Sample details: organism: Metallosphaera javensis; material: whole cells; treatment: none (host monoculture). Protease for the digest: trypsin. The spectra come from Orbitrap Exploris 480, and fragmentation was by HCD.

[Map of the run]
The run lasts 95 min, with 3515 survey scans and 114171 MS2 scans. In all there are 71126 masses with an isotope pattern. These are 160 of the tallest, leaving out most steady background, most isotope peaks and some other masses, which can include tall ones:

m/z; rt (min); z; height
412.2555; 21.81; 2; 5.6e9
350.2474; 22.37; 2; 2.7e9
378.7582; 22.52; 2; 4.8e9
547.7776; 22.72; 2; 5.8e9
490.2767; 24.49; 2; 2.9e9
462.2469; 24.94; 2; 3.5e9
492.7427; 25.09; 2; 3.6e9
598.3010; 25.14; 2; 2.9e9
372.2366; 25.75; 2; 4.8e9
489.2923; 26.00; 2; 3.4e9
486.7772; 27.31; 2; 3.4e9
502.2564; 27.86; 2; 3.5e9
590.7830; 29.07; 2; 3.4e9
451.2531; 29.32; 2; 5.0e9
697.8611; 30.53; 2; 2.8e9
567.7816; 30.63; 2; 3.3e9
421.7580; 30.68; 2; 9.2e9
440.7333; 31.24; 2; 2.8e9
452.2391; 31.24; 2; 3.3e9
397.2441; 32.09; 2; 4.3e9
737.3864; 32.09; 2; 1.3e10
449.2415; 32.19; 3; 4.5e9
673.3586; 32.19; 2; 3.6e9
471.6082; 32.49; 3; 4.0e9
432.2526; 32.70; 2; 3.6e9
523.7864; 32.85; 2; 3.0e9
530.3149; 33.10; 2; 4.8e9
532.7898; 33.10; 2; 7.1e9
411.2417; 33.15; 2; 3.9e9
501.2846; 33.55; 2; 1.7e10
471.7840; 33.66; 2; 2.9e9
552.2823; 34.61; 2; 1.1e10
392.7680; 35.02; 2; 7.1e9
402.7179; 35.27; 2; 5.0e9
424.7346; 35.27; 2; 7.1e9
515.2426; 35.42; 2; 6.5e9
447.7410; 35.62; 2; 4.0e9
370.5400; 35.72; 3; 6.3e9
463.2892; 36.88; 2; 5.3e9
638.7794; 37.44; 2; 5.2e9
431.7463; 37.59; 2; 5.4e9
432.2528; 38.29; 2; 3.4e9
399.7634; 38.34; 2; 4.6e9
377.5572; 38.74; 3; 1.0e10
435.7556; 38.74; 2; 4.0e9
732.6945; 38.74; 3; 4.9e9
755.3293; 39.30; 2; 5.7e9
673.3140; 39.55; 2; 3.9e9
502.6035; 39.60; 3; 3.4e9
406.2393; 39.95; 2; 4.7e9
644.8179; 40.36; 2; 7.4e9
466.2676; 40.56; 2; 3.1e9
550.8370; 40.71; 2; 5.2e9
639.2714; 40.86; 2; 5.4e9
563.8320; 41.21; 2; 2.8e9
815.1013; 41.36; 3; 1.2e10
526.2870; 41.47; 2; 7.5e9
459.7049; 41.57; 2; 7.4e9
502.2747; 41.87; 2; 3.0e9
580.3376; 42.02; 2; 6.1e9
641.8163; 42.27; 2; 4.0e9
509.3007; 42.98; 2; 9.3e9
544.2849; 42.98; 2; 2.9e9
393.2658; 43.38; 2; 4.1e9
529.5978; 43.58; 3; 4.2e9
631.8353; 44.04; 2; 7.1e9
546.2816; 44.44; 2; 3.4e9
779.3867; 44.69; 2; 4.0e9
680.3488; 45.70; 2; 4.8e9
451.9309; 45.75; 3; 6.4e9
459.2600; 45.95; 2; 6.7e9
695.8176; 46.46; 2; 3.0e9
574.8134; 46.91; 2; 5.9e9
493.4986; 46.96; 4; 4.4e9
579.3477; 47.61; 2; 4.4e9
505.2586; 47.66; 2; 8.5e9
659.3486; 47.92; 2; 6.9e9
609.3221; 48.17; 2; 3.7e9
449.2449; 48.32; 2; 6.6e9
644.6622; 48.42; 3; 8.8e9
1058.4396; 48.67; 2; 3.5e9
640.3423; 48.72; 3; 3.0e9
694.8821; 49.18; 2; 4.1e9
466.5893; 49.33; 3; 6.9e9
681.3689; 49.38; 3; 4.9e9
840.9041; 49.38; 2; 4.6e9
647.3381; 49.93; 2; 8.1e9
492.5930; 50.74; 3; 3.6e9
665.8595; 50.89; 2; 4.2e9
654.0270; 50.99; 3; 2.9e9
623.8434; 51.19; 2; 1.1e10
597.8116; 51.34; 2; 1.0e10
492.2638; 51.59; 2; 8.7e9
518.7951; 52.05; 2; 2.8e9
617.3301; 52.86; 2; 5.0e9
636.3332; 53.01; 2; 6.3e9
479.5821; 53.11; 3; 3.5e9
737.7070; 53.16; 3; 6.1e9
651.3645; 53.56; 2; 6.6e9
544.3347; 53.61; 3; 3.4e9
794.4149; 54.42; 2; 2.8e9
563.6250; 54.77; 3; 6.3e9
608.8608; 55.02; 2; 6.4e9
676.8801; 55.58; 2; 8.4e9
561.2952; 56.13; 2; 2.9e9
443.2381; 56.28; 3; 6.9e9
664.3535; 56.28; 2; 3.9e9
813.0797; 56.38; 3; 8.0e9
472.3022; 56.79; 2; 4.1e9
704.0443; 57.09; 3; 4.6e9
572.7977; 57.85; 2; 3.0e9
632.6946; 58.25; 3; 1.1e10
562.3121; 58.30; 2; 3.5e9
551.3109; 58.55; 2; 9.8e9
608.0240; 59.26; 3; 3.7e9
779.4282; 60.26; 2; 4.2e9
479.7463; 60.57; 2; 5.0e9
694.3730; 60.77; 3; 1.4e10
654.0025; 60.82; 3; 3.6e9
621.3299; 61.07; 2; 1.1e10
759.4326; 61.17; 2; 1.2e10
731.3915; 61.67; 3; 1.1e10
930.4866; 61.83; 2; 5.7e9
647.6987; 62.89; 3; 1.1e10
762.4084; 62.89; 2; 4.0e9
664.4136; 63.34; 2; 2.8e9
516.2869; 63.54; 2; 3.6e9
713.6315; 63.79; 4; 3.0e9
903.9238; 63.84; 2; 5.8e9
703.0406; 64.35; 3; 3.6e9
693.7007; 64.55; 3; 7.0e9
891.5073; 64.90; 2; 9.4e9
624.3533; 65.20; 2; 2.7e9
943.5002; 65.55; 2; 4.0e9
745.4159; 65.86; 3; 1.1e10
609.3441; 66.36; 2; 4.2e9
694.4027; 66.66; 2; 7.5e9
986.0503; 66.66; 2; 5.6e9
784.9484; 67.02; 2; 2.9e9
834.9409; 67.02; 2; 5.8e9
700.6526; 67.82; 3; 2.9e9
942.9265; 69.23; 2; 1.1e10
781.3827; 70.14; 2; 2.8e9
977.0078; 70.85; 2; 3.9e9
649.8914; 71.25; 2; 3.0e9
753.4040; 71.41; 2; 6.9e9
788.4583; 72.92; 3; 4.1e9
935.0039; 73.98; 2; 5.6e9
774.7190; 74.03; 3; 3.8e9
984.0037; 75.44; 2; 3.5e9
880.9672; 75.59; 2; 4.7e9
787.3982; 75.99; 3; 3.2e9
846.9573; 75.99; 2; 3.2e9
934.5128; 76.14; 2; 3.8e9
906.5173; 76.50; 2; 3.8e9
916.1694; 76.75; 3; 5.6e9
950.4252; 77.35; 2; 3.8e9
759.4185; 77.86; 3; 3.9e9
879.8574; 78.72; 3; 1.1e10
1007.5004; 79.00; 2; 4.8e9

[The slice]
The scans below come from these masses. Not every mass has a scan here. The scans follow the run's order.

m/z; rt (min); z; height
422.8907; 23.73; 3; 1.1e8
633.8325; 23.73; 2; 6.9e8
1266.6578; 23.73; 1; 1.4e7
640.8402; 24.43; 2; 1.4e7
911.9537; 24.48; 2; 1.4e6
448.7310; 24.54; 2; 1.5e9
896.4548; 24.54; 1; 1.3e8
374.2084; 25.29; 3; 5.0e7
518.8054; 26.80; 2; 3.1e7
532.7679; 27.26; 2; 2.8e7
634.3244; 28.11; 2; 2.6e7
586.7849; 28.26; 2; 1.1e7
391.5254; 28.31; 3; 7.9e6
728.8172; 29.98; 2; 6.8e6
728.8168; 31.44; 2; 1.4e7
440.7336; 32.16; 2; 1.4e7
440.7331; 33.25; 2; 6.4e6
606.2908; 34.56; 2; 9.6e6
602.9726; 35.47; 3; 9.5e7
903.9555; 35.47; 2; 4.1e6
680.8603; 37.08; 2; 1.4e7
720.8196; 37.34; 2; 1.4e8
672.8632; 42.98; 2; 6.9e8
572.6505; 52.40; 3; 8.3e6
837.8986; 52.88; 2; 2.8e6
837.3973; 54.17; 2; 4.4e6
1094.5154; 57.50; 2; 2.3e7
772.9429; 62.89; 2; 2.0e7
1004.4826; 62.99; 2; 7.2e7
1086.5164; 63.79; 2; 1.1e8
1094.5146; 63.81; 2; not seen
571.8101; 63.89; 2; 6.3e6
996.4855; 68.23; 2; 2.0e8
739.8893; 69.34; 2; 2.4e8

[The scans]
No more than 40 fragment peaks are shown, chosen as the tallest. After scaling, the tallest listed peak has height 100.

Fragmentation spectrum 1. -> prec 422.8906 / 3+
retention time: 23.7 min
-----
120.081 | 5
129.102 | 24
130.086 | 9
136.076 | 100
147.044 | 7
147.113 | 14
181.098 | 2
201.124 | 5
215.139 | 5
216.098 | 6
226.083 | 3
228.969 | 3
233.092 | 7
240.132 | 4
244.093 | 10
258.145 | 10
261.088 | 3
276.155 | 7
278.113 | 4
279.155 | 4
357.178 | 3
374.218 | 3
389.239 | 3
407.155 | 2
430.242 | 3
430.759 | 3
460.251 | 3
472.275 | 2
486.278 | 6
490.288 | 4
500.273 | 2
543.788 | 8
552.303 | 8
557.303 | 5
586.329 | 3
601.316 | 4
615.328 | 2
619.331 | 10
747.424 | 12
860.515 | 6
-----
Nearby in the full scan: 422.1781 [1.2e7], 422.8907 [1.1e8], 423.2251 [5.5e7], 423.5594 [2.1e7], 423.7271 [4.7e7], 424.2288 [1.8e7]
Peak labels: [(147.113, "y1"), (276.155, "y2"), (389.239, "y3"), (490.288, "y4"), (619.331, "y5"), (747.424, "y6"), (374.218, "y6(2+)"), (860.515, "y7"), (430.759, "y7(2+)"), (552.303, "y9(2+)"), (278.113, "b2"), (407.155, "b3"), (129.102, "y1-18"), (130.086, "y1-17"), (258.145, "y2-18"), (472.275, "y4-18"), (601.316, "y5-18"), (486.278, "y8-18(2+)"), (543.788, "y9-17(2+)"), (261.088, "b2-17"), (215.139, "int(TI)"), (216.098, "int(NE-28)"), (226.083, "int(NE-18)"), (244.093, "int(NE)"), (357.178, "int(NEI)"), (500.273, "int(EIKE)"), (136.076, "imm Y")]
First choice: YNEIKETIEK (firm, 99%)

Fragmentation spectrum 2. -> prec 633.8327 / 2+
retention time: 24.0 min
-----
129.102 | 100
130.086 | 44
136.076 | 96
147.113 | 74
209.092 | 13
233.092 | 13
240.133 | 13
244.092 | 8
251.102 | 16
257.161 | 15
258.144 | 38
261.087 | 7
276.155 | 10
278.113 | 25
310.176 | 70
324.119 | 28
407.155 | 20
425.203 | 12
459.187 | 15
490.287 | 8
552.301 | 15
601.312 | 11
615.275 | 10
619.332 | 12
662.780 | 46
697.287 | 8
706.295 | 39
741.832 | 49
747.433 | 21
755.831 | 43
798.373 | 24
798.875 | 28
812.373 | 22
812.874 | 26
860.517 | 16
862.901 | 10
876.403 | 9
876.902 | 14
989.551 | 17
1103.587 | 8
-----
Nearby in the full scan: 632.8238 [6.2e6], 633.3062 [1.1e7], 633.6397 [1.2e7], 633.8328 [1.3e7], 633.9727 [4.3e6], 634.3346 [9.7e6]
The same neutral mass as scan 1, in a different charge state and at about the same time. Recurring here: that scan's b3, y1, y2, y4, y5, y6, y7 and y9(2+).
Peak labels: [(147.113, "y1"), (276.155, "y2"), (490.287, "y4"), (619.332, "y5"), (747.433, "y6"), (860.517, "y7"), (989.551, "y8"), (1103.587, "y9"), (552.301, "y9(2+)"), (278.113, "b2"), (407.155, "b3"), (129.102, "y1-18"), (130.086, "y1-17"), (258.144, "y2-18"), (601.312, "y5-18"), (261.087, "b2-17"), (244.092, "int(NE)"), (136.076, "imm Y")]
First choice: YNEIKETIEK (firm, 99%)

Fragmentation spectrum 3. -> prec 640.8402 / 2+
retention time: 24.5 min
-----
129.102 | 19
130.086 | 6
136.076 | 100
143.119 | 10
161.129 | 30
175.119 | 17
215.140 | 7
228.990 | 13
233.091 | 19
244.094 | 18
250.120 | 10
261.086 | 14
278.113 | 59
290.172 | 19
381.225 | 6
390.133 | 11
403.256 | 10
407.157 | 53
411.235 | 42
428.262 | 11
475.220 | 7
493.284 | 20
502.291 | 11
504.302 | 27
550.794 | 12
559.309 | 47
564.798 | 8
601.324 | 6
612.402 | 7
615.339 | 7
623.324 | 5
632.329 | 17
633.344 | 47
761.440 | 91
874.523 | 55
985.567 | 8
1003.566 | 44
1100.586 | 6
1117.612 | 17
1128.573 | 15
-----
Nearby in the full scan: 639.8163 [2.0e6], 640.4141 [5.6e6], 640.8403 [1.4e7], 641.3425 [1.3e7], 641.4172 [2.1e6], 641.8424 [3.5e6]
Against scan 2, the neutral mass is about 14.01 Da heavier. Recurring here: that scan's b2 and b3. Moved by the same mass: that scan's y2 to 290.172, y4 to 504.302, y5 to 633.344, y6 to 761.440, y7 to 874.523.
Peak labels: [(290.172, "y2"), (403.256, "y3"), (504.302, "y4"), (633.344, "y5"), (761.440, "y6"), (381.225, "y6(2+)"), (874.523, "y7"), (1003.566, "y8"), (502.291, "y8(2+)"), (1117.612, "y9"), (559.309, "y9(2+)"), (278.113, "b2"), (407.157, "b3"), (129.102, "y1-18"), (130.086, "y1-17"), (615.339, "y5-18"), (493.284, "y8-18(2+)"), (1100.586, "y9-17"), (550.794, "y9-17(2+)"), (261.086, "b2-17"), (390.133, "b3-17"), (250.120, "a2"), (632.329, "prec-17(2+)"), (215.140, "int(TI)"), (244.094, "int(NE)"), (136.076, "imm Y")]
First choice: YNEIKETIE[Methyl]K (tentative, 55%) or YNEIKETIEK[Methyl] (speculative, 35%)
These differ only in where the modification sits.

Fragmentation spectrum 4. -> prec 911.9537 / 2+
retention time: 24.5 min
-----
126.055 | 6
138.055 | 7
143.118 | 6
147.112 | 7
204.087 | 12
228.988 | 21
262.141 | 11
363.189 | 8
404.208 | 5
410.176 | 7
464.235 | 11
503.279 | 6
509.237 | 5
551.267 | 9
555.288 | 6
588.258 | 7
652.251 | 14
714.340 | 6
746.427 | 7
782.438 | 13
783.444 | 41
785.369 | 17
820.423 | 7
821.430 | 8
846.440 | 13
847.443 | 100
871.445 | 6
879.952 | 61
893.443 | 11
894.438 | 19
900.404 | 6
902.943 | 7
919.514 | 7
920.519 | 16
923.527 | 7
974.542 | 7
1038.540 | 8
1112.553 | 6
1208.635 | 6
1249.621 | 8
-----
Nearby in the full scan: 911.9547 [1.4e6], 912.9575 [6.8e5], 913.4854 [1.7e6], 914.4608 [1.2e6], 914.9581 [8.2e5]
Peak labels: [(147.112, "y1"), (262.141, "y2"), (363.189, "y3"), (464.235, "y4"), (551.267, "y5"), (714.340, "y6"), (785.369, "y7"), (900.404, "y8"), (1112.553, "y10"), (1249.621, "y11"), (923.527, "b8"), (1038.540, "b9"), (555.288, "b10(2+)"), (974.542, "b9-64"), (143.118, "a2"), (879.952, "prec-64(2+)"), (902.943, "prec-18(2+)")]
First choice: GINM[Oxidation]K[Methyl]HVIDAYSTTDK (good, 85%) or anything else (speculative, 15%)

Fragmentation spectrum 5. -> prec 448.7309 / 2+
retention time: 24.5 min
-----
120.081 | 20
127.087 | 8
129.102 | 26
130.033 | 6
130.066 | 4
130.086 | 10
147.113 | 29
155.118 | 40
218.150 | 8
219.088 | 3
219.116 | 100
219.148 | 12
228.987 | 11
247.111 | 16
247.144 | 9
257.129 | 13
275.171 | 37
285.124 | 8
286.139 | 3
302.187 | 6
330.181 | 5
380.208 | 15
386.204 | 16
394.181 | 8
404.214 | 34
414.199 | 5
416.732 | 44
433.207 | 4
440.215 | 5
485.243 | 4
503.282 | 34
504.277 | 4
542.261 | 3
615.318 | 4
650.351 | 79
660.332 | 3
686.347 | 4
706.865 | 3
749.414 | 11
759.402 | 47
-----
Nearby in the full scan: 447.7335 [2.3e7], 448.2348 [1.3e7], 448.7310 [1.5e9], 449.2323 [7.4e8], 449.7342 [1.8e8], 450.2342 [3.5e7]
Peak labels: [(147.113, "y1"), (218.150, "y2"), (275.171, "y3"), (404.214, "y4"), (503.282, "y5"), (650.351, "y6"), (749.414, "y7"), (247.111, "b2"), (394.181, "b3"), (129.102, "y1-18"), (130.086, "y1-17"), (386.204, "y4-18"), (330.181, "b3-64"), (615.318, "b6-64"), (686.347, "b7-64"), (219.116, "a2"), (416.732, "prec-64(2+)"), (440.215, "prec-17(2+)"), (219.148, "int(VF-28)"), (247.144, "int(VF)"), (286.139, "int(VEG)"), (433.207, "int(FVEG)"), (120.081, "imm F")]
First choice: M[Oxidation]VFVEGAK (firm, 99%)

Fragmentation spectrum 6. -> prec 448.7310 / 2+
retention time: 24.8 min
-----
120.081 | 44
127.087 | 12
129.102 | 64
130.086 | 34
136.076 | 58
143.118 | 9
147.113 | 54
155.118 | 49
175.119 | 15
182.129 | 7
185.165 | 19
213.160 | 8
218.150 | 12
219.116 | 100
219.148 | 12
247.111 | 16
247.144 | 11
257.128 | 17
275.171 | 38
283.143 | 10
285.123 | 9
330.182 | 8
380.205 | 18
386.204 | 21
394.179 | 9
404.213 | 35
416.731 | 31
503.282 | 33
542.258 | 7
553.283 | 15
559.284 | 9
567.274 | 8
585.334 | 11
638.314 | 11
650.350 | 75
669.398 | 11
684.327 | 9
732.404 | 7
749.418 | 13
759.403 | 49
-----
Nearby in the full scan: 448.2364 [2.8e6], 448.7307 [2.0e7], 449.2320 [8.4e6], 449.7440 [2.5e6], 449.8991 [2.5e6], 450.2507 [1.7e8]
Same precursor as scan 5 and at about the same time. Recurring here: scan 5's b3, y1, y2, y3, y4, y5, y6 and y7.
Peak labels: [(147.113, "y1"), (218.150, "y2"), (275.171, "y3"), (404.213, "y4"), (503.282, "y5"), (650.350, "y6"), (749.418, "y7"), (247.111, "b2"), (394.179, "b3"), (129.102, "y1-18"), (130.086, "y1-17"), (386.204, "y4-18"), (330.182, "b3-64"), (219.116, "a2"), (416.731, "prec-64(2+)"), (219.148, "int(VF-28)"), (247.144, "int(VF)"), (120.081, "imm F")]
First choice: M[Oxidation]VFVEGAK (firm, 99%)

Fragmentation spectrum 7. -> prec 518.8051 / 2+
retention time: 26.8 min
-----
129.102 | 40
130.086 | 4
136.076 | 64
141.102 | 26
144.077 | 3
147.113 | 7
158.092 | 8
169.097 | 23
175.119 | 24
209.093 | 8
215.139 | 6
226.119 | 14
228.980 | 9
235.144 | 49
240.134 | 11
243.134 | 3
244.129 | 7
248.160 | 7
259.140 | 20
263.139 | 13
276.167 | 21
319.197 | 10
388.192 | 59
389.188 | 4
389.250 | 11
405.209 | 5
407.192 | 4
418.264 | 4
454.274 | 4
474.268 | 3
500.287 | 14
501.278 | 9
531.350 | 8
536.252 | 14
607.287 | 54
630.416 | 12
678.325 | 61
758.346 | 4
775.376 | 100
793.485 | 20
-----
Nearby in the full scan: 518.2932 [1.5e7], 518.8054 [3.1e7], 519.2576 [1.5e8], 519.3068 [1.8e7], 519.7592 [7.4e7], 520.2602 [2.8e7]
Peak labels: [(147.113, "y1"), (248.160, "y2"), (319.197, "y3"), (418.264, "y4"), (531.350, "y5"), (630.416, "y6"), (793.485, "y7"), (244.129, "b2"), (407.192, "b3"), (129.102, "y1-18"), (130.086, "y1-17"), (226.119, "b2-18"), (136.076, "imm Y")]
First choice: DKYVLVATK (firm, 99%)

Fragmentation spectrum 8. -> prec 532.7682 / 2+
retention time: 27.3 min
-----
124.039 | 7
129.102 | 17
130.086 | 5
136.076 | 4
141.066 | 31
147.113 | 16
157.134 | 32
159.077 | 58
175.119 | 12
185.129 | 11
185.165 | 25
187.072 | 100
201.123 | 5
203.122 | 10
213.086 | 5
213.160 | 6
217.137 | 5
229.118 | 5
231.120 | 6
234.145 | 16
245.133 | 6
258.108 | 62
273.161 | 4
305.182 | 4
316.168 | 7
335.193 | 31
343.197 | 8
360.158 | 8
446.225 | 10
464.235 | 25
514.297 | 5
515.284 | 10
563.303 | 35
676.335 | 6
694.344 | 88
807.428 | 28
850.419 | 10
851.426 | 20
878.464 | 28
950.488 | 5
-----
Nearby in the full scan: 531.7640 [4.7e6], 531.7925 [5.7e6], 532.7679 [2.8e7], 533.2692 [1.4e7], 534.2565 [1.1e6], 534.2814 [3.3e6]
Peak labels: [(147.113, "y1"), (234.145, "y2"), (335.193, "y3"), (464.235, "y4"), (563.303, "y5"), (694.344, "y6"), (807.428, "y7"), (878.464, "y8"), (187.072, "b2"), (258.108, "b3"), (129.102, "y1-18"), (130.086, "y1-17"), (446.225, "y4-18"), (676.335, "y6-18"), (159.077, "a2"), (157.134, "int(AI-28)"), (185.129, "int(AI)"), (201.123, "int(VE-28)"), (217.137, "int(IM-28)"), (229.118, "int(VE)"), (245.133, "int(IM)"), (316.168, "int(AIM)"), (360.158, "int(MVE)")]
First choice: GEAIMVETSK (firm, 99%)

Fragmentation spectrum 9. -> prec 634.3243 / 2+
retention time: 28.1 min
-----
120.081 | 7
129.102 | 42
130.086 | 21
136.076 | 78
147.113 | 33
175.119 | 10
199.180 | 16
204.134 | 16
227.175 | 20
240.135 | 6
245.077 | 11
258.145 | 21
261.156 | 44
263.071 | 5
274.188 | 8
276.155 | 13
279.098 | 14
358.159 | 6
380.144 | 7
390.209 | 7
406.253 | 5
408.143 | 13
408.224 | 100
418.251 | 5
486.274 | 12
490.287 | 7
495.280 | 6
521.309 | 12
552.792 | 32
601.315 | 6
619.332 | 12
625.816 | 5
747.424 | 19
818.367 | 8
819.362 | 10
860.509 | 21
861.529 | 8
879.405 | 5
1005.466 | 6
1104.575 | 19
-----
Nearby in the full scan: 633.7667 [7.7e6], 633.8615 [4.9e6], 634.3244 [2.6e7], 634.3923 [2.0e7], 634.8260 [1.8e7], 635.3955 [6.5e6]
Compared with scan 2, the neutral mass is about 0.98 Da heavier. Recurring here: scan 2's y1, y2, y4, y5, y6 and y7. Moved by the same mass, divided by the ion's charge: scan 2's b2 to 279.098, b3 to 408.143, y9 to 1104.575, y9(2+) to 552.792.
Peak labels: [(147.113, "y1"), (276.155, "y2"), (490.287, "y4"), (619.332, "y5"), (747.424, "y6"), (860.509, "y7"), (495.280, "y8(2+)"), (1104.575, "y9"), (552.792, "y9(2+)"), (279.098, "b2"), (408.143, "b3"), (879.405, "b7"), (129.102, "y1-18"), (130.086, "y1-17"), (258.145, "y2-18"), (601.315, "y5-18"), (486.274, "y8-18(2+)"), (380.144, "a3"), (625.816, "prec-17(2+)"), (245.077, "int(N[Deamidated]E)"), (358.159, "int(N[Deamidated]EI)"), (136.076, "imm Y")]
First choice: YN[Deamidated]EIKETIEK (firm, 99%)

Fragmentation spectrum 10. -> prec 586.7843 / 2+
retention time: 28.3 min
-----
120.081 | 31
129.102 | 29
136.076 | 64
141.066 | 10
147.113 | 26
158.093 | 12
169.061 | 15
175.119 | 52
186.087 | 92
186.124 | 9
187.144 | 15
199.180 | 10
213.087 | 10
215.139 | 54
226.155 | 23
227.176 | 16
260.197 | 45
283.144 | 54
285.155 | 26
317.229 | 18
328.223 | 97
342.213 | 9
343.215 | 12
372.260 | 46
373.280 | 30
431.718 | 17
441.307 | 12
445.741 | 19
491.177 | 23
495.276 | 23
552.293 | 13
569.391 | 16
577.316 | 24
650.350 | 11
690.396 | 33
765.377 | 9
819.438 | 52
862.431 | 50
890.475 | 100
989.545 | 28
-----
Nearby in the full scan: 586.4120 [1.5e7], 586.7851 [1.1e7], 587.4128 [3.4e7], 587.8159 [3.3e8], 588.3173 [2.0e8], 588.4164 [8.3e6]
Peak labels: [(147.113, "y1"), (372.260, "y3"), (650.350, "y5"), (765.377, "y6"), (862.431, "y7"), (431.718, "y7(2+)"), (129.102, "y1-18"), (283.144, "a2"), (491.177, "int(PDYD)"), (120.081, "imm F"), (136.076, "imm Y")]
First choice: YFPDYDPKK (good, 95%)

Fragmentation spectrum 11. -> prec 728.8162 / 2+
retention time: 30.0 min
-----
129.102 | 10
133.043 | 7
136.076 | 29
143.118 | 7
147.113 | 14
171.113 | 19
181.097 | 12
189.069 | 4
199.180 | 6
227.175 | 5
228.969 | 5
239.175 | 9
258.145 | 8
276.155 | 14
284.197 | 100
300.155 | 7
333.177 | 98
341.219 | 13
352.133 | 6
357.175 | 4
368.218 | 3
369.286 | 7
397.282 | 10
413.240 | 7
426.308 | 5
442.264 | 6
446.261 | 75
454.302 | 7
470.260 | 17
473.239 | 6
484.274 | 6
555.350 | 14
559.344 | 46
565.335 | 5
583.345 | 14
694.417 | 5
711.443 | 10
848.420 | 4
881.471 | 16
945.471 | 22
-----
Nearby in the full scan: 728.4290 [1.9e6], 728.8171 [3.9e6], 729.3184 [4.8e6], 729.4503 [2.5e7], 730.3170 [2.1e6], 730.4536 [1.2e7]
Peak labels: [(147.113, "y1"), (848.420, "y8"), (945.471, "y9"), (473.239, "y9(2+)"), (189.069, "b2"), (352.133, "b3"), (129.102, "y1-18"), (881.471, "y9-64"), (133.043, "imm C(cam)"), (136.076, "imm Y")]
First choice: GMYC[Carbamidomethyl]PGPVM[Oxidation]ETAK (good, 90%)

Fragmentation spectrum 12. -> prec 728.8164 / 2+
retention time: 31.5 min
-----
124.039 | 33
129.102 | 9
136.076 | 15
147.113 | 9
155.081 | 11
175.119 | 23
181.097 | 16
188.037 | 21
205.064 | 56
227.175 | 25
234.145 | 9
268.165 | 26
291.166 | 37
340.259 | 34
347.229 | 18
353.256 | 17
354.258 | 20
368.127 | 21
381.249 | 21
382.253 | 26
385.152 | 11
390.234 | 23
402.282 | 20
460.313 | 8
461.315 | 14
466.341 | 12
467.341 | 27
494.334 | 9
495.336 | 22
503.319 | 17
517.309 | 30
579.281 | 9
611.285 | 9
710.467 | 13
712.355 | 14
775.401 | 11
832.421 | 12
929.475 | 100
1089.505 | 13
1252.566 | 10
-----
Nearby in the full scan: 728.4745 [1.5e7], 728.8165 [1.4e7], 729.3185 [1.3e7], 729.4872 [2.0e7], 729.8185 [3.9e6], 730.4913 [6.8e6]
Peak labels: [(147.113, "y1"), (579.281, "y5"), (775.401, "y7"), (832.421, "y8"), (929.475, "y9"), (1089.505, "y10"), (1252.566, "y11"), (205.064, "b2"), (368.127, "b3"), (129.102, "y1-18"), (611.285, "int(PGPVME)"), (136.076, "imm Y")]
First choice: GM[Oxidation]YC[Carbamidomethyl]PGPVMETAK (firm, 99%)

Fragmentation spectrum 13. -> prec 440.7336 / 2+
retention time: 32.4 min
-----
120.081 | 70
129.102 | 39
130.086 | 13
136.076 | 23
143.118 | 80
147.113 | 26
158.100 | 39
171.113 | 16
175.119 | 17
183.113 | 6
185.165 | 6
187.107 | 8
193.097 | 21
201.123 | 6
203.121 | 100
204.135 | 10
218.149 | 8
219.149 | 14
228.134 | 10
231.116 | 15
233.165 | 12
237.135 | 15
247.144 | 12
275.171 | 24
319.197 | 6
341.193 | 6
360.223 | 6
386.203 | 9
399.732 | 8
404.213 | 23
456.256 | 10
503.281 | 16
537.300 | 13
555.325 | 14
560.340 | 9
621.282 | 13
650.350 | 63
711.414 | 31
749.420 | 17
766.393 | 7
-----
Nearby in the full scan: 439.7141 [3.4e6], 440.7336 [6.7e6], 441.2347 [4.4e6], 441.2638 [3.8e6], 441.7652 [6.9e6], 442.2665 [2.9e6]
Compared with scan 5, this peptide measures about 15.99 Da lighter. The peaks in common include that scan's y1, y2, y3, y4, y5, y6 and y7. Shifted by that mass: that scan's b2 to 231.116.
Peak labels: [(147.113, "y1"), (218.149, "y2"), (275.171, "y3"), (404.213, "y4"), (503.281, "y5"), (650.350, "y6"), (749.420, "y7"), (231.116, "b2"), (129.102, "y1-18"), (130.086, "y1-17"), (201.123, "y2-17"), (386.203, "y4-18"), (203.121, "a2"), (219.149, "int(VF-28)"), (247.144, "int(VF)"), (120.081, "imm F")]
First choice: MVFVEGAK (firm, 99%)

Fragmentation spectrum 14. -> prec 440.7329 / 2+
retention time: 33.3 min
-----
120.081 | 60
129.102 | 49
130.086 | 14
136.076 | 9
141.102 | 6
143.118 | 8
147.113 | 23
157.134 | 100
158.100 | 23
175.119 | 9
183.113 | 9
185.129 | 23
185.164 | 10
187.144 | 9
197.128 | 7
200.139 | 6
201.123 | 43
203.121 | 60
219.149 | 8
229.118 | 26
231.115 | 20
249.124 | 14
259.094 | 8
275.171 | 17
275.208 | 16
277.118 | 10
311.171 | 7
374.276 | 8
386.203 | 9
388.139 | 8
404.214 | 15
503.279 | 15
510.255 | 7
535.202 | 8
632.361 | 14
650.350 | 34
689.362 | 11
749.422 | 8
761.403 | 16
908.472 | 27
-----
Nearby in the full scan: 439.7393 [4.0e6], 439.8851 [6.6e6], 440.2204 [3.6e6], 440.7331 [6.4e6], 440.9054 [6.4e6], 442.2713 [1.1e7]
Same precursor as scan 13. Shared peaks include scan 13's b2, y1, y3, y4, y5, y6 and y7.
Peak labels: [(147.113, "y1"), (275.171, "y3"), (404.214, "y4"), (503.279, "y5"), (650.350, "y6"), (749.422, "y7"), (231.115, "b2"), (129.102, "y1-18"), (130.086, "y1-17"), (200.139, "y2-18"), (201.123, "y2-17"), (386.203, "y4-18"), (203.121, "a2"), (229.118, "int(VE)"), (120.081, "imm F")]
First choice: MVFVEGAK (firm, 99%)
Probably mixed in: AIVEFEEEVKK (3+, m/z 440.90): b2 185.129, y2 275.208, y3 374.276, y5 632.361, y6 761.403, y7 908.472

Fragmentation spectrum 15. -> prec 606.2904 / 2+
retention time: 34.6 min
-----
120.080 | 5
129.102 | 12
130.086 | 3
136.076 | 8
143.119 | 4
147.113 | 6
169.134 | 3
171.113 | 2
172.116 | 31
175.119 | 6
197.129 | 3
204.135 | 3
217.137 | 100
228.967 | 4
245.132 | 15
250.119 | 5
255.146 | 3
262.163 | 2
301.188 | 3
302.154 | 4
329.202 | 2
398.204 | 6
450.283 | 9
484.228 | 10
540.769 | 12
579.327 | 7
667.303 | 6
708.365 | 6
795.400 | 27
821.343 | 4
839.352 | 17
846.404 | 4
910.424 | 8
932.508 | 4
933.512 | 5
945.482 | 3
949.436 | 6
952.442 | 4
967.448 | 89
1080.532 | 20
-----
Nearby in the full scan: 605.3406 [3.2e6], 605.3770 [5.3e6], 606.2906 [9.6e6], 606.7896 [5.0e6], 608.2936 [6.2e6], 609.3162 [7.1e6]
Peak labels: [(147.113, "y1"), (450.283, "y3"), (579.327, "y4"), (708.365, "y5"), (795.400, "y6"), (398.204, "y6(2+)"), (910.424, "y7"), (967.448, "y8"), (484.228, "y8(2+)"), (1080.532, "y9"), (540.769, "y9(2+)"), (245.132, "b2"), (302.154, "b3"), (129.102, "y1-18"), (130.086, "y1-17"), (949.436, "y8-18"), (217.137, "a2"), (143.119, "int(LG-28)"), (171.113, "int(LG)"), (120.080, "imm F")]
First choice: MLGDSEEFRK (firm, 99%)

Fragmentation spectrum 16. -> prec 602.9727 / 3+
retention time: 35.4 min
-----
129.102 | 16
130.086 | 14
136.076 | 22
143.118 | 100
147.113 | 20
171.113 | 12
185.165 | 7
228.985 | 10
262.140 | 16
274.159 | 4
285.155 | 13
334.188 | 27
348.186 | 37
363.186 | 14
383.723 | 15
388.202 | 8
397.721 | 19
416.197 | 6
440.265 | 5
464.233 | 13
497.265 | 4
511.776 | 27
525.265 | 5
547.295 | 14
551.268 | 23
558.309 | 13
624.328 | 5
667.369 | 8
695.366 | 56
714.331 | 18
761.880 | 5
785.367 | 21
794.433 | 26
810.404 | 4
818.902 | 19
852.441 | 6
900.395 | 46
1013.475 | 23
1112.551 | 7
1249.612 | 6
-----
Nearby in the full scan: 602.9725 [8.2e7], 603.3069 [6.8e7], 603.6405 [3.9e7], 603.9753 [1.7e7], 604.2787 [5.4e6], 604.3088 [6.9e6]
Relative to scan 4, this peptide measures about 16.00 Da lighter. The peaks in common include that scan's y3, y4, y5, y6, y7, y8, y10 and y11. Shifted by that mass, divided by the ion's charge: scan 4's b10(2+) to 547.295.
Peak labels: [(147.113, "y1"), (262.140, "y2"), (363.186, "y3"), (464.233, "y4"), (551.268, "y5"), (714.331, "y6"), (785.367, "y7"), (900.395, "y8"), (1013.475, "y9"), (1112.551, "y10"), (1249.612, "y11"), (761.880, "y13(2+)"), (818.902, "y14(2+)"), (171.113, "b2"), (285.155, "b3"), (416.197, "b4"), (558.309, "b5"), (695.366, "b6"), (348.186, "b6(2+)"), (794.433, "b7"), (397.721, "b7(2+)"), (511.776, "b9(2+)"), (547.295, "b10(2+)"), (129.102, "y1-18"), (130.086, "y1-17"), (143.118, "a2"), (388.202, "a4"), (667.369, "a6"), (274.159, "int(MK[Methyl])"), (136.076, "imm Y")]
First choice: GINMK[Methyl]HVIDAYSTTDK (good, 90%)

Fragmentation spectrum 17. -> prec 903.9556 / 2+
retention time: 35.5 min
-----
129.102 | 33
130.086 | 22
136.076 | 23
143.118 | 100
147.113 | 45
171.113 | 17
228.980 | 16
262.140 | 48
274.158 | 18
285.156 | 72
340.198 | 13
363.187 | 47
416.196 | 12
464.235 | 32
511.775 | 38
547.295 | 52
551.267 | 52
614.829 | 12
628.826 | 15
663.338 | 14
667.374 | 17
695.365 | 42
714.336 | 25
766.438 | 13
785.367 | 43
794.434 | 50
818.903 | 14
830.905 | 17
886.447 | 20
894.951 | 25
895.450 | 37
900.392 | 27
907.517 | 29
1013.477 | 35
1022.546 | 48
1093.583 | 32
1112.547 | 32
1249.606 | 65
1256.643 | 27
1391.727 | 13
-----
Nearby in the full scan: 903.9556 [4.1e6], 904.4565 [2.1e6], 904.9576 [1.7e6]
Same neutral mass as scan 16, at another charge and at about the same time. Shared peaks include that scan's y5, y6, y7, y8, y9, y10, y11 and y14(2+).
Peak labels: [(147.113, "y1"), (262.140, "y2"), (363.187, "y3"), (464.235, "y4"), (551.267, "y5"), (714.336, "y6"), (785.367, "y7"), (900.392, "y8"), (1013.477, "y9"), (1112.547, "y10"), (1249.606, "y11"), (1391.727, "y12"), (818.903, "y14(2+)"), (171.113, "b2"), (285.156, "b3"), (416.196, "b4"), (695.365, "b6"), (794.434, "b7"), (907.517, "b8"), (1022.546, "b9"), (511.775, "b9(2+)"), (1093.583, "b10"), (547.295, "b10(2+)"), (1256.643, "b11"), (628.826, "b11(2+)"), (830.905, "b15(2+)"), (129.102, "y1-18"), (130.086, "y1-17"), (663.338, "b12-18(2+)"), (143.118, "a2"), (667.374, "a6"), (766.438, "a7"), (894.951, "prec-18(2+)"), (895.450, "prec-17(2+)"), (274.158, "int(MK[Methyl])"), (136.076, "imm Y")]
First choice: GINMK[Methyl]HVIDAYSTTDK (good, 90%)

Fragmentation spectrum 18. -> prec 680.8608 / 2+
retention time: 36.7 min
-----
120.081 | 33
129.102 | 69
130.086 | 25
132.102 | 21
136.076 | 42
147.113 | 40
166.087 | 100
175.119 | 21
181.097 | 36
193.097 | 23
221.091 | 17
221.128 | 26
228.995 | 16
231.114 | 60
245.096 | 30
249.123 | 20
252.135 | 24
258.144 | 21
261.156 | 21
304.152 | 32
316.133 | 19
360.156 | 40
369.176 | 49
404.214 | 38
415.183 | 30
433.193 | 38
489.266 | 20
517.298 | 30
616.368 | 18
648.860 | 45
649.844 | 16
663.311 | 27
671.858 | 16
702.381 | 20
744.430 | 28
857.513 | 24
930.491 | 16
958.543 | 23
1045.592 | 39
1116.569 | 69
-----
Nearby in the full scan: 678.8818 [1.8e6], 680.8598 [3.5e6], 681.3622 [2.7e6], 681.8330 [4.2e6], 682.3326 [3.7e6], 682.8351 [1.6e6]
Peak labels: [(147.113, "y1"), (404.214, "y4"), (517.298, "y5"), (616.368, "y6"), (744.430, "y7"), (857.513, "y8"), (1045.592, "y10"), (245.096, "b2"), (316.133, "b3"), (129.102, "y1-18"), (130.086, "y1-17"), (258.144, "y2-18"), (181.097, "b2-64"), (252.135, "b3-64"), (648.860, "prec-64(2+)"), (671.858, "prec-18(2+)")]
First choice: M[Oxidation]PASTIQVLGAEK (firm, 99%)

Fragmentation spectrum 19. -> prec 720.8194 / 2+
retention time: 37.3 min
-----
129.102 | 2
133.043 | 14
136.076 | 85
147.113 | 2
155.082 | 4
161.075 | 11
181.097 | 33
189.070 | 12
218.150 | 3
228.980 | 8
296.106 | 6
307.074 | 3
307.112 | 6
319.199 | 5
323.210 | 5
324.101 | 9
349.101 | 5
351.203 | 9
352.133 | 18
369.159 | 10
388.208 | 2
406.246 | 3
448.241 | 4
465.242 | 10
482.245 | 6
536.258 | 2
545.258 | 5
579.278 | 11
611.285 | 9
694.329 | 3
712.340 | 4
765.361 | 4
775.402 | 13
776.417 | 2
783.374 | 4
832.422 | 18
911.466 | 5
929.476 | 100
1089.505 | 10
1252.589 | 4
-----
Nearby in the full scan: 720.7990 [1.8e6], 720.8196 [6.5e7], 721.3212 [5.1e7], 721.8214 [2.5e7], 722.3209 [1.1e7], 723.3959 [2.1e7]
Against scan 11, the neutral mass is about 15.99 Da lighter. Shared peaks include scan 11's b2, b3 and y1. Shifted by that mass, divided by the ion's charge: scan 11's y8 to 832.422, y9 to 929.476, y9(2+) to 465.242.
Peak labels: [(147.113, "y1"), (218.150, "y2"), (319.199, "y3"), (448.241, "y4"), (579.278, "y5"), (775.402, "y7"), (388.208, "y7(2+)"), (832.422, "y8"), (929.476, "y9"), (465.242, "y9(2+)"), (1089.505, "y10"), (545.258, "y10(2+)"), (189.070, "b2"), (352.133, "b3"), (129.102, "y1-18"), (911.466, "y9-18"), (536.258, "y10-18(2+)"), (161.075, "a2"), (155.082, "int(PG)"), (296.106, "int(YC[Carbamidomethyl]-28)"), (324.101, "int(YC[Carbamidomethyl])"), (351.203, "int(PGPV)"), (482.245, "int(PGPVM)"), (611.285, "int(PGPVME)"), (133.043, "imm C(cam)"), (136.076, "imm Y")]
First choice: GMYC[Carbamidomethyl]PGPVMETAK (firm, 99%)

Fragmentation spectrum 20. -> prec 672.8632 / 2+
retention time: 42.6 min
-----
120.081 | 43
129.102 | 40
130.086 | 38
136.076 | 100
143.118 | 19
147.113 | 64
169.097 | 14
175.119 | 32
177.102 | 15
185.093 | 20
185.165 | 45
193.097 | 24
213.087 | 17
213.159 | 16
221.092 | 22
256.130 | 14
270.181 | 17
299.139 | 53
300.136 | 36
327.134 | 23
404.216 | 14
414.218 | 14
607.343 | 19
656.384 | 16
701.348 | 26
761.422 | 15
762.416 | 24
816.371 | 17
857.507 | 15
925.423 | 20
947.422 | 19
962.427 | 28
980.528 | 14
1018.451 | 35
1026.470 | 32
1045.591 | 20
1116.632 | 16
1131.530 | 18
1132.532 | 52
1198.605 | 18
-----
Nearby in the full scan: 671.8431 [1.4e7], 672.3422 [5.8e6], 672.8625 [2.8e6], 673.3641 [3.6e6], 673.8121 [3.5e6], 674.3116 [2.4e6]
Relative to scan 18, the neutral mass is about 16.00 Da lighter. Recurring here: that scan's y1, y4, y8 and y10. Moved by the same mass: scan 18's b3 to 300.136.
Peak labels: [(147.113, "y1"), (404.216, "y4"), (857.507, "y8"), (1045.591, "y10"), (1116.632, "y11"), (607.343, "y12(2+)"), (300.136, "b3"), (1198.605, "b12"), (129.102, "y1-18"), (130.086, "y1-17"), (980.528, "b10-18"), (256.130, "int(PAS)"), (270.181, "int(VLG)")]
First choice: MPASTIQVLGAEK (firm, 99%)

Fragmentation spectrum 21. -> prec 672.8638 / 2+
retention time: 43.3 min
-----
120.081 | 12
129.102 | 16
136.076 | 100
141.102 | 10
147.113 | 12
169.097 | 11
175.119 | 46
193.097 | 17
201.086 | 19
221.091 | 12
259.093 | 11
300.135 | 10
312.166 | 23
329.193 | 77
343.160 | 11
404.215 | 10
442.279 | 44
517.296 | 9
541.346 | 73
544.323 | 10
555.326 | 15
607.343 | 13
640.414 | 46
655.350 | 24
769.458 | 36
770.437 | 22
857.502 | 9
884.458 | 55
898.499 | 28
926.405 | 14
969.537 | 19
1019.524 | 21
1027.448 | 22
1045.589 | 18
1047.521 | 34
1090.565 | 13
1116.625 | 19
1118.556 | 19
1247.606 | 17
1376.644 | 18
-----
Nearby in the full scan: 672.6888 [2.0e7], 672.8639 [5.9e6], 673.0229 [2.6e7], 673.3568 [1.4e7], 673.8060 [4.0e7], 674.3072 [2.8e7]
Same precursor as scan 20. Recurring here: scan 20's b3, y1, y4, y8, y10, y11 and y12(2+).
Peak labels: [(147.113, "y1"), (404.215, "y4"), (517.296, "y5"), (857.502, "y8"), (1045.589, "y10"), (1116.625, "y11"), (607.343, "y12(2+)"), (300.135, "b3"), (129.102, "y1-18")]
First choice: MPASTIQVLGAEK (good, 90%)

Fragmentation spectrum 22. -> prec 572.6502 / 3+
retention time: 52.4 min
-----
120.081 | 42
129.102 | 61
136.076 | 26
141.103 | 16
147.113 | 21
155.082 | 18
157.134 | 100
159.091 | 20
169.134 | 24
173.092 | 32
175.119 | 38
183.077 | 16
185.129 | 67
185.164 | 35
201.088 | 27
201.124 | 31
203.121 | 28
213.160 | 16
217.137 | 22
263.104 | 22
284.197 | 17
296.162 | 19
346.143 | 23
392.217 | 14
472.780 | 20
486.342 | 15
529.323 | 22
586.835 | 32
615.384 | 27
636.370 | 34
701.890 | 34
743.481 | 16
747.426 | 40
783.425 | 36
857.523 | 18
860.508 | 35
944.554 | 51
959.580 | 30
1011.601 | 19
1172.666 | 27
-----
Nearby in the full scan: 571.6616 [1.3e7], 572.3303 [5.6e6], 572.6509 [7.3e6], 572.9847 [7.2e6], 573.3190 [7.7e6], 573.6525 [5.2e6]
Peak labels: [(175.119, "y1"), (486.342, "y4"), (615.384, "y5"), (743.481, "y6"), (857.523, "y7"), (944.554, "y8"), (472.780, "y8(2+)"), (529.323, "y9(2+)"), (1172.666, "y10"), (586.835, "y10(2+)"), (636.370, "y11(2+)"), (701.890, "y12(2+)"), (201.088, "b2"), (183.077, "b2-18"), (296.162, "b3-18"), (173.092, "a2"), (346.143, "int(MVD)")]
First choice: EAIMVDISNKEVVLR (firm, 99%)

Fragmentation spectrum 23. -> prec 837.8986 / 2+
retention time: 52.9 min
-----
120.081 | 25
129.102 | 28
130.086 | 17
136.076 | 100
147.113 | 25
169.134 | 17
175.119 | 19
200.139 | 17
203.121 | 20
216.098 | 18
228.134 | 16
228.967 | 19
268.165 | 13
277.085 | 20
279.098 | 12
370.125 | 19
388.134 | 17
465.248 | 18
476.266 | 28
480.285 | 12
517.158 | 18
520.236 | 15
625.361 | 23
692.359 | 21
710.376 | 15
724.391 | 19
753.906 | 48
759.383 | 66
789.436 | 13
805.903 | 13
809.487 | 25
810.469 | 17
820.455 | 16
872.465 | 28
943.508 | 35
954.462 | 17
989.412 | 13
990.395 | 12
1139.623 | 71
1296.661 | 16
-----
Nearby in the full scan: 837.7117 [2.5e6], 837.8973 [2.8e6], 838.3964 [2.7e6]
Peak labels: [(175.119, "y1"), (476.266, "y4"), (759.383, "y7"), (872.465, "y8"), (943.508, "y9"), (1139.623, "y11"), (388.134, "b3"), (370.125, "b3-18"), (517.158, "b4-18"), (268.165, "int(PVA)")]
First choice: EEEM[Oxidation]PVALPADGMIR at M+1 (firm, 99%)

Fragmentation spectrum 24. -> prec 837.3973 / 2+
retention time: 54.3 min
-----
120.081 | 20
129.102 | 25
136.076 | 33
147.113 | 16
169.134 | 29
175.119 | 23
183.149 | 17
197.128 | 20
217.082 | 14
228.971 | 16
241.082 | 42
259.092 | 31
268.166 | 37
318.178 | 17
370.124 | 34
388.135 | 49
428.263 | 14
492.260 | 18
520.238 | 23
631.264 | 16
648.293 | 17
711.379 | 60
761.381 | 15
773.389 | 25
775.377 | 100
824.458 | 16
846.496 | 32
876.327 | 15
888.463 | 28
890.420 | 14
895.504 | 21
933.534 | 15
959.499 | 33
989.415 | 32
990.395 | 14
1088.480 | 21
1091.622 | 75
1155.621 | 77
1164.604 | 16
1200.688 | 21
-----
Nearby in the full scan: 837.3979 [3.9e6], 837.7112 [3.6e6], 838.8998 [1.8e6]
Peak labels: [(175.119, "y1"), (492.260, "y4"), (775.377, "y7"), (888.463, "y8"), (959.499, "y9"), (1155.621, "y11"), (259.092, "b2"), (388.135, "b3"), (428.263, "y4-64"), (711.379, "y7-64"), (824.458, "y8-64"), (895.504, "y9-64"), (1091.622, "y11-64"), (241.082, "b2-18"), (370.124, "b3-18"), (268.166, "int(PVA)")]
First choice: EEEMPVALPADGM[Oxidation]IR (firm, 99%)

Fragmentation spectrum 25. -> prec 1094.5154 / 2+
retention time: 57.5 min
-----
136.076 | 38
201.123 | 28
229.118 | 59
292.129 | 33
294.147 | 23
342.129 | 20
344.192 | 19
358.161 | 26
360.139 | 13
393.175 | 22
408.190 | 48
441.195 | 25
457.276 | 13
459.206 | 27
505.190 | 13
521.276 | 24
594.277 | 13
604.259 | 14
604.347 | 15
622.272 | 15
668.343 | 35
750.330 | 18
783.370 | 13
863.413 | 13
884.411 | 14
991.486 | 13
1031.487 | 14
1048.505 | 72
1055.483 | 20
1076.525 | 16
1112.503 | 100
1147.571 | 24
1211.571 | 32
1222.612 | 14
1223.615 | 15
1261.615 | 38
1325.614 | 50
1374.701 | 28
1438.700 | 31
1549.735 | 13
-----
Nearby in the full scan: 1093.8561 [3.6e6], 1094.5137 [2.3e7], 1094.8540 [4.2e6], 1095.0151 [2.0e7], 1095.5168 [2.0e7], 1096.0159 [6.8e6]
Peak labels: [(294.147, "y2"), (408.190, "y3"), (521.276, "y4"), (668.343, "y5"), (783.370, "y6"), (884.411, "y7"), (1055.483, "y9"), (1112.503, "y10"), (1211.571, "y11"), (1325.614, "y12"), (1438.700, "y13"), (229.118, "b2"), (358.161, "b3"), (459.206, "b4"), (622.272, "b5"), (750.330, "b6"), (863.413, "b7"), (1076.525, "b9"), (344.192, "y3-64"), (457.276, "y4-64"), (604.347, "y5-64"), (991.486, "y9-64"), (1048.505, "y10-64"), (1147.571, "y11-64"), (1261.615, "y12-64"), (1374.701, "y13-64"), (1549.735, "y14-17"), (441.195, "b4-18"), (604.259, "b5-18"), (201.123, "a2"), (594.277, "a5"), (292.129, "int(YQ)"), (342.129, "int(EET-18)"), (360.139, "int(EET)"), (393.175, "int(TYQ)"), (136.076, "imm Y")]
First choice: VEETYQLNVGGNTDFLNM[Oxidation]K (firm, 99%)

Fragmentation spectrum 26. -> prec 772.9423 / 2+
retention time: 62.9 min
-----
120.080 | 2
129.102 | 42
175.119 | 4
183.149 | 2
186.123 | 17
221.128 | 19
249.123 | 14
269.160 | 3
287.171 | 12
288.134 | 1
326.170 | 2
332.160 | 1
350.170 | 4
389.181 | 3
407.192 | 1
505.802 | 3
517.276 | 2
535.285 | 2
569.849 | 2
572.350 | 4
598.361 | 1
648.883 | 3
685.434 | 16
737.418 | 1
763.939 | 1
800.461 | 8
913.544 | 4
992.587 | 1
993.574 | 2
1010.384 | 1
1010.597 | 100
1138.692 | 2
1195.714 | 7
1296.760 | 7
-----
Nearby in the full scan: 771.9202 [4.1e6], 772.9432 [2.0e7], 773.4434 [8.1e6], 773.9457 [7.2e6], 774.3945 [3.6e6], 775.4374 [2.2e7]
Peak labels: [(175.119, "y1"), (572.350, "y6"), (685.434, "y7"), (800.461, "y8"), (913.544, "y9"), (1010.597, "y10"), (505.802, "y10(2+)"), (1138.692, "y11"), (569.849, "y11(2+)"), (1195.714, "y12"), (598.361, "y12(2+)"), (1296.760, "y13"), (648.883, "y13(2+)"), (249.123, "b2"), (350.170, "b3"), (407.192, "b4"), (535.285, "b5"), (992.587, "y10-18"), (993.574, "y10-17"), (332.160, "b3-18"), (389.181, "b4-18"), (517.276, "b5-18"), (221.128, "a2"), (763.939, "prec-18(2+)"), (186.123, "int(GK)"), (269.160, "int(TGK-18)"), (287.171, "int(TGK)"), (326.170, "int(PID)"), (120.080, "imm F")]
First choice: TFTGKPIDLGGLAVR (firm, 99%)

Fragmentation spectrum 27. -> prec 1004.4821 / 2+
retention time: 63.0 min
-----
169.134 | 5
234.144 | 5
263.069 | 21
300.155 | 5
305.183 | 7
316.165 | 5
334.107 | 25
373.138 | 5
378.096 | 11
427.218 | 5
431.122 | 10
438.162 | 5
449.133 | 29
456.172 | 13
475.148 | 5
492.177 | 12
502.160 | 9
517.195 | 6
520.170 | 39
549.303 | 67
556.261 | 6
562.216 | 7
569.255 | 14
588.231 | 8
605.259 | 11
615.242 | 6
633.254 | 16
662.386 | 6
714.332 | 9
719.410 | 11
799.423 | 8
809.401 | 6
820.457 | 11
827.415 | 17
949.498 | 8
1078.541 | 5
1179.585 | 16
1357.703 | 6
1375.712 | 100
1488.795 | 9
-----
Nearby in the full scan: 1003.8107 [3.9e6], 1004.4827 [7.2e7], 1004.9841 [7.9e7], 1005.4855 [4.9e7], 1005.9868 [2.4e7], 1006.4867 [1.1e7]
Peak labels: [(234.144, "y2"), (305.183, "y3"), (549.303, "y5"), (662.386, "y6"), (719.410, "y7"), (820.457, "y8"), (949.498, "y9"), (1078.541, "y10"), (1179.585, "y11"), (1375.712, "y13"), (1488.795, "y14"), (334.107, "b3"), (449.133, "b4"), (520.170, "b5"), (633.254, "b6"), (1357.703, "y13-18"), (431.122, "b4-18"), (456.172, "b5-64"), (502.160, "b5-18"), (569.255, "b6-64"), (615.242, "b6-18"), (492.177, "a5"), (605.259, "a6"), (263.069, "int(DM[Oxidation])"), (300.155, "int(DAL)"), (316.165, "int(PFA)"), (378.096, "int(DM[Oxidation]D)"), (427.218, "int(PVTE)"), (556.261, "int(PVTEE)")]
First choice: ADM[Oxidation]DALPVTEETGLPFASK (firm, 99%)

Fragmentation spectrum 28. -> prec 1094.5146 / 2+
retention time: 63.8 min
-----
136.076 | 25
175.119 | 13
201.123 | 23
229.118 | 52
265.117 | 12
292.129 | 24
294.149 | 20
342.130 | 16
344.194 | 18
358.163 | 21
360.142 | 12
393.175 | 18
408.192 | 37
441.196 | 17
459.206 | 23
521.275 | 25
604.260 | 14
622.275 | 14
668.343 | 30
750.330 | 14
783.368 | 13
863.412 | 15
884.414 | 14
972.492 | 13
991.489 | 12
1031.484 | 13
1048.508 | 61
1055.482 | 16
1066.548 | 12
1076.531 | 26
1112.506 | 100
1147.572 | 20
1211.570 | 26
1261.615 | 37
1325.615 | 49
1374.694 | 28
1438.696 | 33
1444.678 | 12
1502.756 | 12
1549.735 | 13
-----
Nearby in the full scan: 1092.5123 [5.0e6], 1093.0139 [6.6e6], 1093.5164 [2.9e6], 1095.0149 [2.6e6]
Same precursor as scan 25, but 6 min later. Shared peaks include scan 25's y5, y6, y7, y9, y10, y11, y12 and y13.
Peak labels: [(294.149, "y2"), (408.192, "y3"), (521.275, "y4"), (668.343, "y5"), (783.368, "y6"), (884.414, "y7"), (1055.482, "y9"), (1112.506, "y10"), (1211.570, "y11"), (1325.615, "y12"), (1438.696, "y13"), (229.118, "b2"), (358.163, "b3"), (459.206, "b4"), (622.275, "b5"), (750.330, "b6"), (863.412, "b7"), (1076.531, "b9"), (344.194, "y3-64"), (991.489, "y9-64"), (1048.508, "y10-64"), (1147.572, "y11-64"), (1261.615, "y12-64"), (1374.694, "y13-64"), (1502.756, "y14-64"), (1549.735, "y14-17"), (441.196, "b4-18"), (604.260, "b5-18"), (201.123, "a2"), (265.117, "int(TY)"), (292.129, "int(YQ)"), (342.130, "int(EET-18)"), (360.142, "int(EET)"), (393.175, "int(TYQ)"), (136.076, "imm Y")]
First choice: VEETYQLNVGGNTDFLNM[Oxidation]K (firm, 99%)

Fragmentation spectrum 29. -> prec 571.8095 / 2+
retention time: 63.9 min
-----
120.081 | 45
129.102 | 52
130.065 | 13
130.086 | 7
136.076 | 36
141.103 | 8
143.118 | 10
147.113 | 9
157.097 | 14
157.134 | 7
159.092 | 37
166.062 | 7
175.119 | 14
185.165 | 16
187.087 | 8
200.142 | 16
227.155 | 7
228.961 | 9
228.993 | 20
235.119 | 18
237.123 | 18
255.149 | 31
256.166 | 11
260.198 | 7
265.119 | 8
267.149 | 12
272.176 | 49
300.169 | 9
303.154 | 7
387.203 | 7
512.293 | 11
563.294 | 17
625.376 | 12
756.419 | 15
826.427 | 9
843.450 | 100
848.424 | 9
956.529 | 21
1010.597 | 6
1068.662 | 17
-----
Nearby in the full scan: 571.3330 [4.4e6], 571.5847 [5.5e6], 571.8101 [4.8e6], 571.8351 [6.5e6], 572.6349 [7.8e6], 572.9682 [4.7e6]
Peak labels: [(175.119, "y1"), (512.293, "y4"), (625.376, "y5"), (756.419, "y6"), (843.450, "y7"), (956.529, "y8"), (300.169, "b2"), (387.203, "b3"), (826.427, "y7-17"), (272.176, "a2"), (563.294, "prec-17(2+)"), (159.092, "imm W")]
First choice: WLSMLSHLR (firm, 99%)

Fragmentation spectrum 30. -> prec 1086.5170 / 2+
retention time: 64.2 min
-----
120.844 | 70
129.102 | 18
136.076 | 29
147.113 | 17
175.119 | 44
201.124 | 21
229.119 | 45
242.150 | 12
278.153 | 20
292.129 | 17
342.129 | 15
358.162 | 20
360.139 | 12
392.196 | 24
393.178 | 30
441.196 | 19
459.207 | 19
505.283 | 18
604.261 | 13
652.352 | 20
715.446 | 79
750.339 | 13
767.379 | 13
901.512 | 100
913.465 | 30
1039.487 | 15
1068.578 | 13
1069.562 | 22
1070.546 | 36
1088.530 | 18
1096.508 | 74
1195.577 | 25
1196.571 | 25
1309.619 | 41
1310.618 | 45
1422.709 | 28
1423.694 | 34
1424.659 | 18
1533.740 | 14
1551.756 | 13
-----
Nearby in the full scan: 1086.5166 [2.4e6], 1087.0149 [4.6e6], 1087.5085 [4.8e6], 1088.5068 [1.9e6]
Relative to scan 28, this peptide measures about 16.00 Da lighter. Shared peaks include scan 28's b2, b3 and b4. Moved by the same mass: that scan's y2 to 278.153, y3 to 392.196, y4 to 505.283, y5 to 652.352, y6 to 767.379.
Peak labels: [(147.113, "y1"), (278.153, "y2"), (392.196, "y3"), (505.283, "y4"), (652.352, "y5"), (767.379, "y6"), (1039.487, "y9"), (1096.508, "y10"), (1195.577, "y11"), (1309.619, "y12"), (1422.709, "y13"), (229.119, "b2"), (358.162, "b3"), (459.207, "b4"), (129.102, "y1-18"), (1533.740, "y14-17"), (441.196, "b4-18"), (604.261, "b5-18"), (201.124, "a2"), (242.150, "int(QL)"), (292.129, "int(YQ)"), (342.129, "int(EET-18)"), (360.139, "int(EET)"), (393.178, "int(TYQ)"), (136.076, "imm Y"), (1196.571, "y11 isotope"), (1310.618, "y12 isotope")]
First choice: VEETYQLNVGGNTDFLNMK (firm, 99%)

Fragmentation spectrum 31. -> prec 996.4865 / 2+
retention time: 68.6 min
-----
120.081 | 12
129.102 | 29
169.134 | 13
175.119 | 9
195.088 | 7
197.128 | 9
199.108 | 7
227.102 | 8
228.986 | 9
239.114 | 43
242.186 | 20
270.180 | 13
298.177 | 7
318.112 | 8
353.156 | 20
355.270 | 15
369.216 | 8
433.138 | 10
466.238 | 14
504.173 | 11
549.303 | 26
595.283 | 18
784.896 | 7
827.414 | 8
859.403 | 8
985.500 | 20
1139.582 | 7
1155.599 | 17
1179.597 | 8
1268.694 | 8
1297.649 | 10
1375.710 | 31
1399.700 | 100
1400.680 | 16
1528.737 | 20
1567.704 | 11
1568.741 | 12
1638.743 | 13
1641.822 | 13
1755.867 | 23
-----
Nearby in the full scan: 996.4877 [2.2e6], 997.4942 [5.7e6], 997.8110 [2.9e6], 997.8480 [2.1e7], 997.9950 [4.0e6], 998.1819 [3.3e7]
Relative to scan 27, the neutral mass is about 15.99 Da lighter. The peaks in common include that scan's y5, y11 and y13. Shifted by that mass: scan 27's b3 to 318.112, b4 to 433.138, b5 to 504.173.
Peak labels: [(549.303, "y5"), (1179.597, "y11"), (1375.710, "y13"), (318.112, "b3"), (433.138, "b4"), (504.173, "b5"), (129.102, "y1-18"), (120.081, "imm F")]
First choice: ADMDALPVTEETGLPFASK (good, 90%)

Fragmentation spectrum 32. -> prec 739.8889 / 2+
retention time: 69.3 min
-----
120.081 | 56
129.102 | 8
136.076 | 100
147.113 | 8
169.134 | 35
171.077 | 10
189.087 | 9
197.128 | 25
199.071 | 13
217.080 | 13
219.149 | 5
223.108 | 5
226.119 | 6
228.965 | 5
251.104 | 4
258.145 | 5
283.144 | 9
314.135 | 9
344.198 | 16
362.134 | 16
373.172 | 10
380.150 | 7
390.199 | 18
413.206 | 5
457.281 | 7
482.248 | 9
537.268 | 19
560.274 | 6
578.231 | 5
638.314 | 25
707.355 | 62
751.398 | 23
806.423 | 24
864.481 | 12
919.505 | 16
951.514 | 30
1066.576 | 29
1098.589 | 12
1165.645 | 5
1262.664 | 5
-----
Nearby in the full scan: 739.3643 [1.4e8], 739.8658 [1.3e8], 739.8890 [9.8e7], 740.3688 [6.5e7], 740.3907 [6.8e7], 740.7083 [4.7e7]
Peak labels: [(147.113, "y1"), (482.248, "y4"), (707.355, "y6"), (806.423, "y7"), (919.505, "y8"), (1066.576, "y9"), (1165.645, "y10"), (217.080, "b2"), (314.135, "b3"), (413.206, "b4"), (560.274, "b5"), (129.102, "y1-18"), (199.071, "b2-18"), (189.087, "a2"), (344.198, "int(PVF)"), (457.281, "int(PVFI)"), (120.081, "imm F")]
First choice: TDPVFIVPQFGMK (firm, 99%)

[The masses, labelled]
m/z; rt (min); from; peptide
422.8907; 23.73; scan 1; YNEIKETIEK
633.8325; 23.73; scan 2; YNEIKETIEK
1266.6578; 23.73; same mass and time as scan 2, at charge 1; YNEIKETIEK
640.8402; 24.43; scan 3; YNEIKETIE[Methyl]K (site uncertain)
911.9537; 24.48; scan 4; GINM[Oxidation]K[Methyl]HVIDAYSTTDK
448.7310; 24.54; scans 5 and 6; M[Oxidation]VFVEGAK
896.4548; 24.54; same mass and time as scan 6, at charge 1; M[Oxidation]VFVEGAK
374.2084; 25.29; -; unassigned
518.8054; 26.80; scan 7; DKYVLVATK
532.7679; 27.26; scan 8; GEAIMVETSK
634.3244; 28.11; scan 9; YN[Deamidated]EIKETIEK
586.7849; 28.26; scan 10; YFPDYDPKK
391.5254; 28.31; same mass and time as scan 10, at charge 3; YFPDYDPKK
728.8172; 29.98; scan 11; GMYC[Carbamidomethyl]PGPVM[Oxidation]ETAK
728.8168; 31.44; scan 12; GM[Oxidation]YC[Carbamidomethyl]PGPVMETAK
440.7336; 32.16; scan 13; MVFVEGAK
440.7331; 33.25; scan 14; MVFVEGAK
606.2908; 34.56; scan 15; MLGDSEEFRK
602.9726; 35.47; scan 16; GINMK[Methyl]HVIDAYSTTDK
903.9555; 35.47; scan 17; GINMK[Methyl]HVIDAYSTTDK
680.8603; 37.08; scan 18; M[Oxidation]PASTIQVLGAEK
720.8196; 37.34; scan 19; GMYC[Carbamidomethyl]PGPVMETAK
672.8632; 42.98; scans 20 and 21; MPASTIQVLGAEK
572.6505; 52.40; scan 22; EAIMVDISNKEVVLR
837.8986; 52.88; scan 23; EEEM[Oxidation]PVALPADGMIR at M+1
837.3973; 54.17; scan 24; EEEMPVALPADGM[Oxidation]IR
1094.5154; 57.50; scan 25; VEETYQLNVGGNTDFLNM[Oxidation]K
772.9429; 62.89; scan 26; TFTGKPIDLGGLAVR
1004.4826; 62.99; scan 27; ADM[Oxidation]DALPVTEETGLPFASK
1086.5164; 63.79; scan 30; VEETYQLNVGGNTDFLNMK
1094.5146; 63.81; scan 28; VEETYQLNVGGNTDFLNM[Oxidation]K
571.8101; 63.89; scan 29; WLSMLSHLR
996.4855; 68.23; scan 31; ADMDALPVTEETGLPFASK
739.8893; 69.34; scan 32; TDPVFIVPQFGMK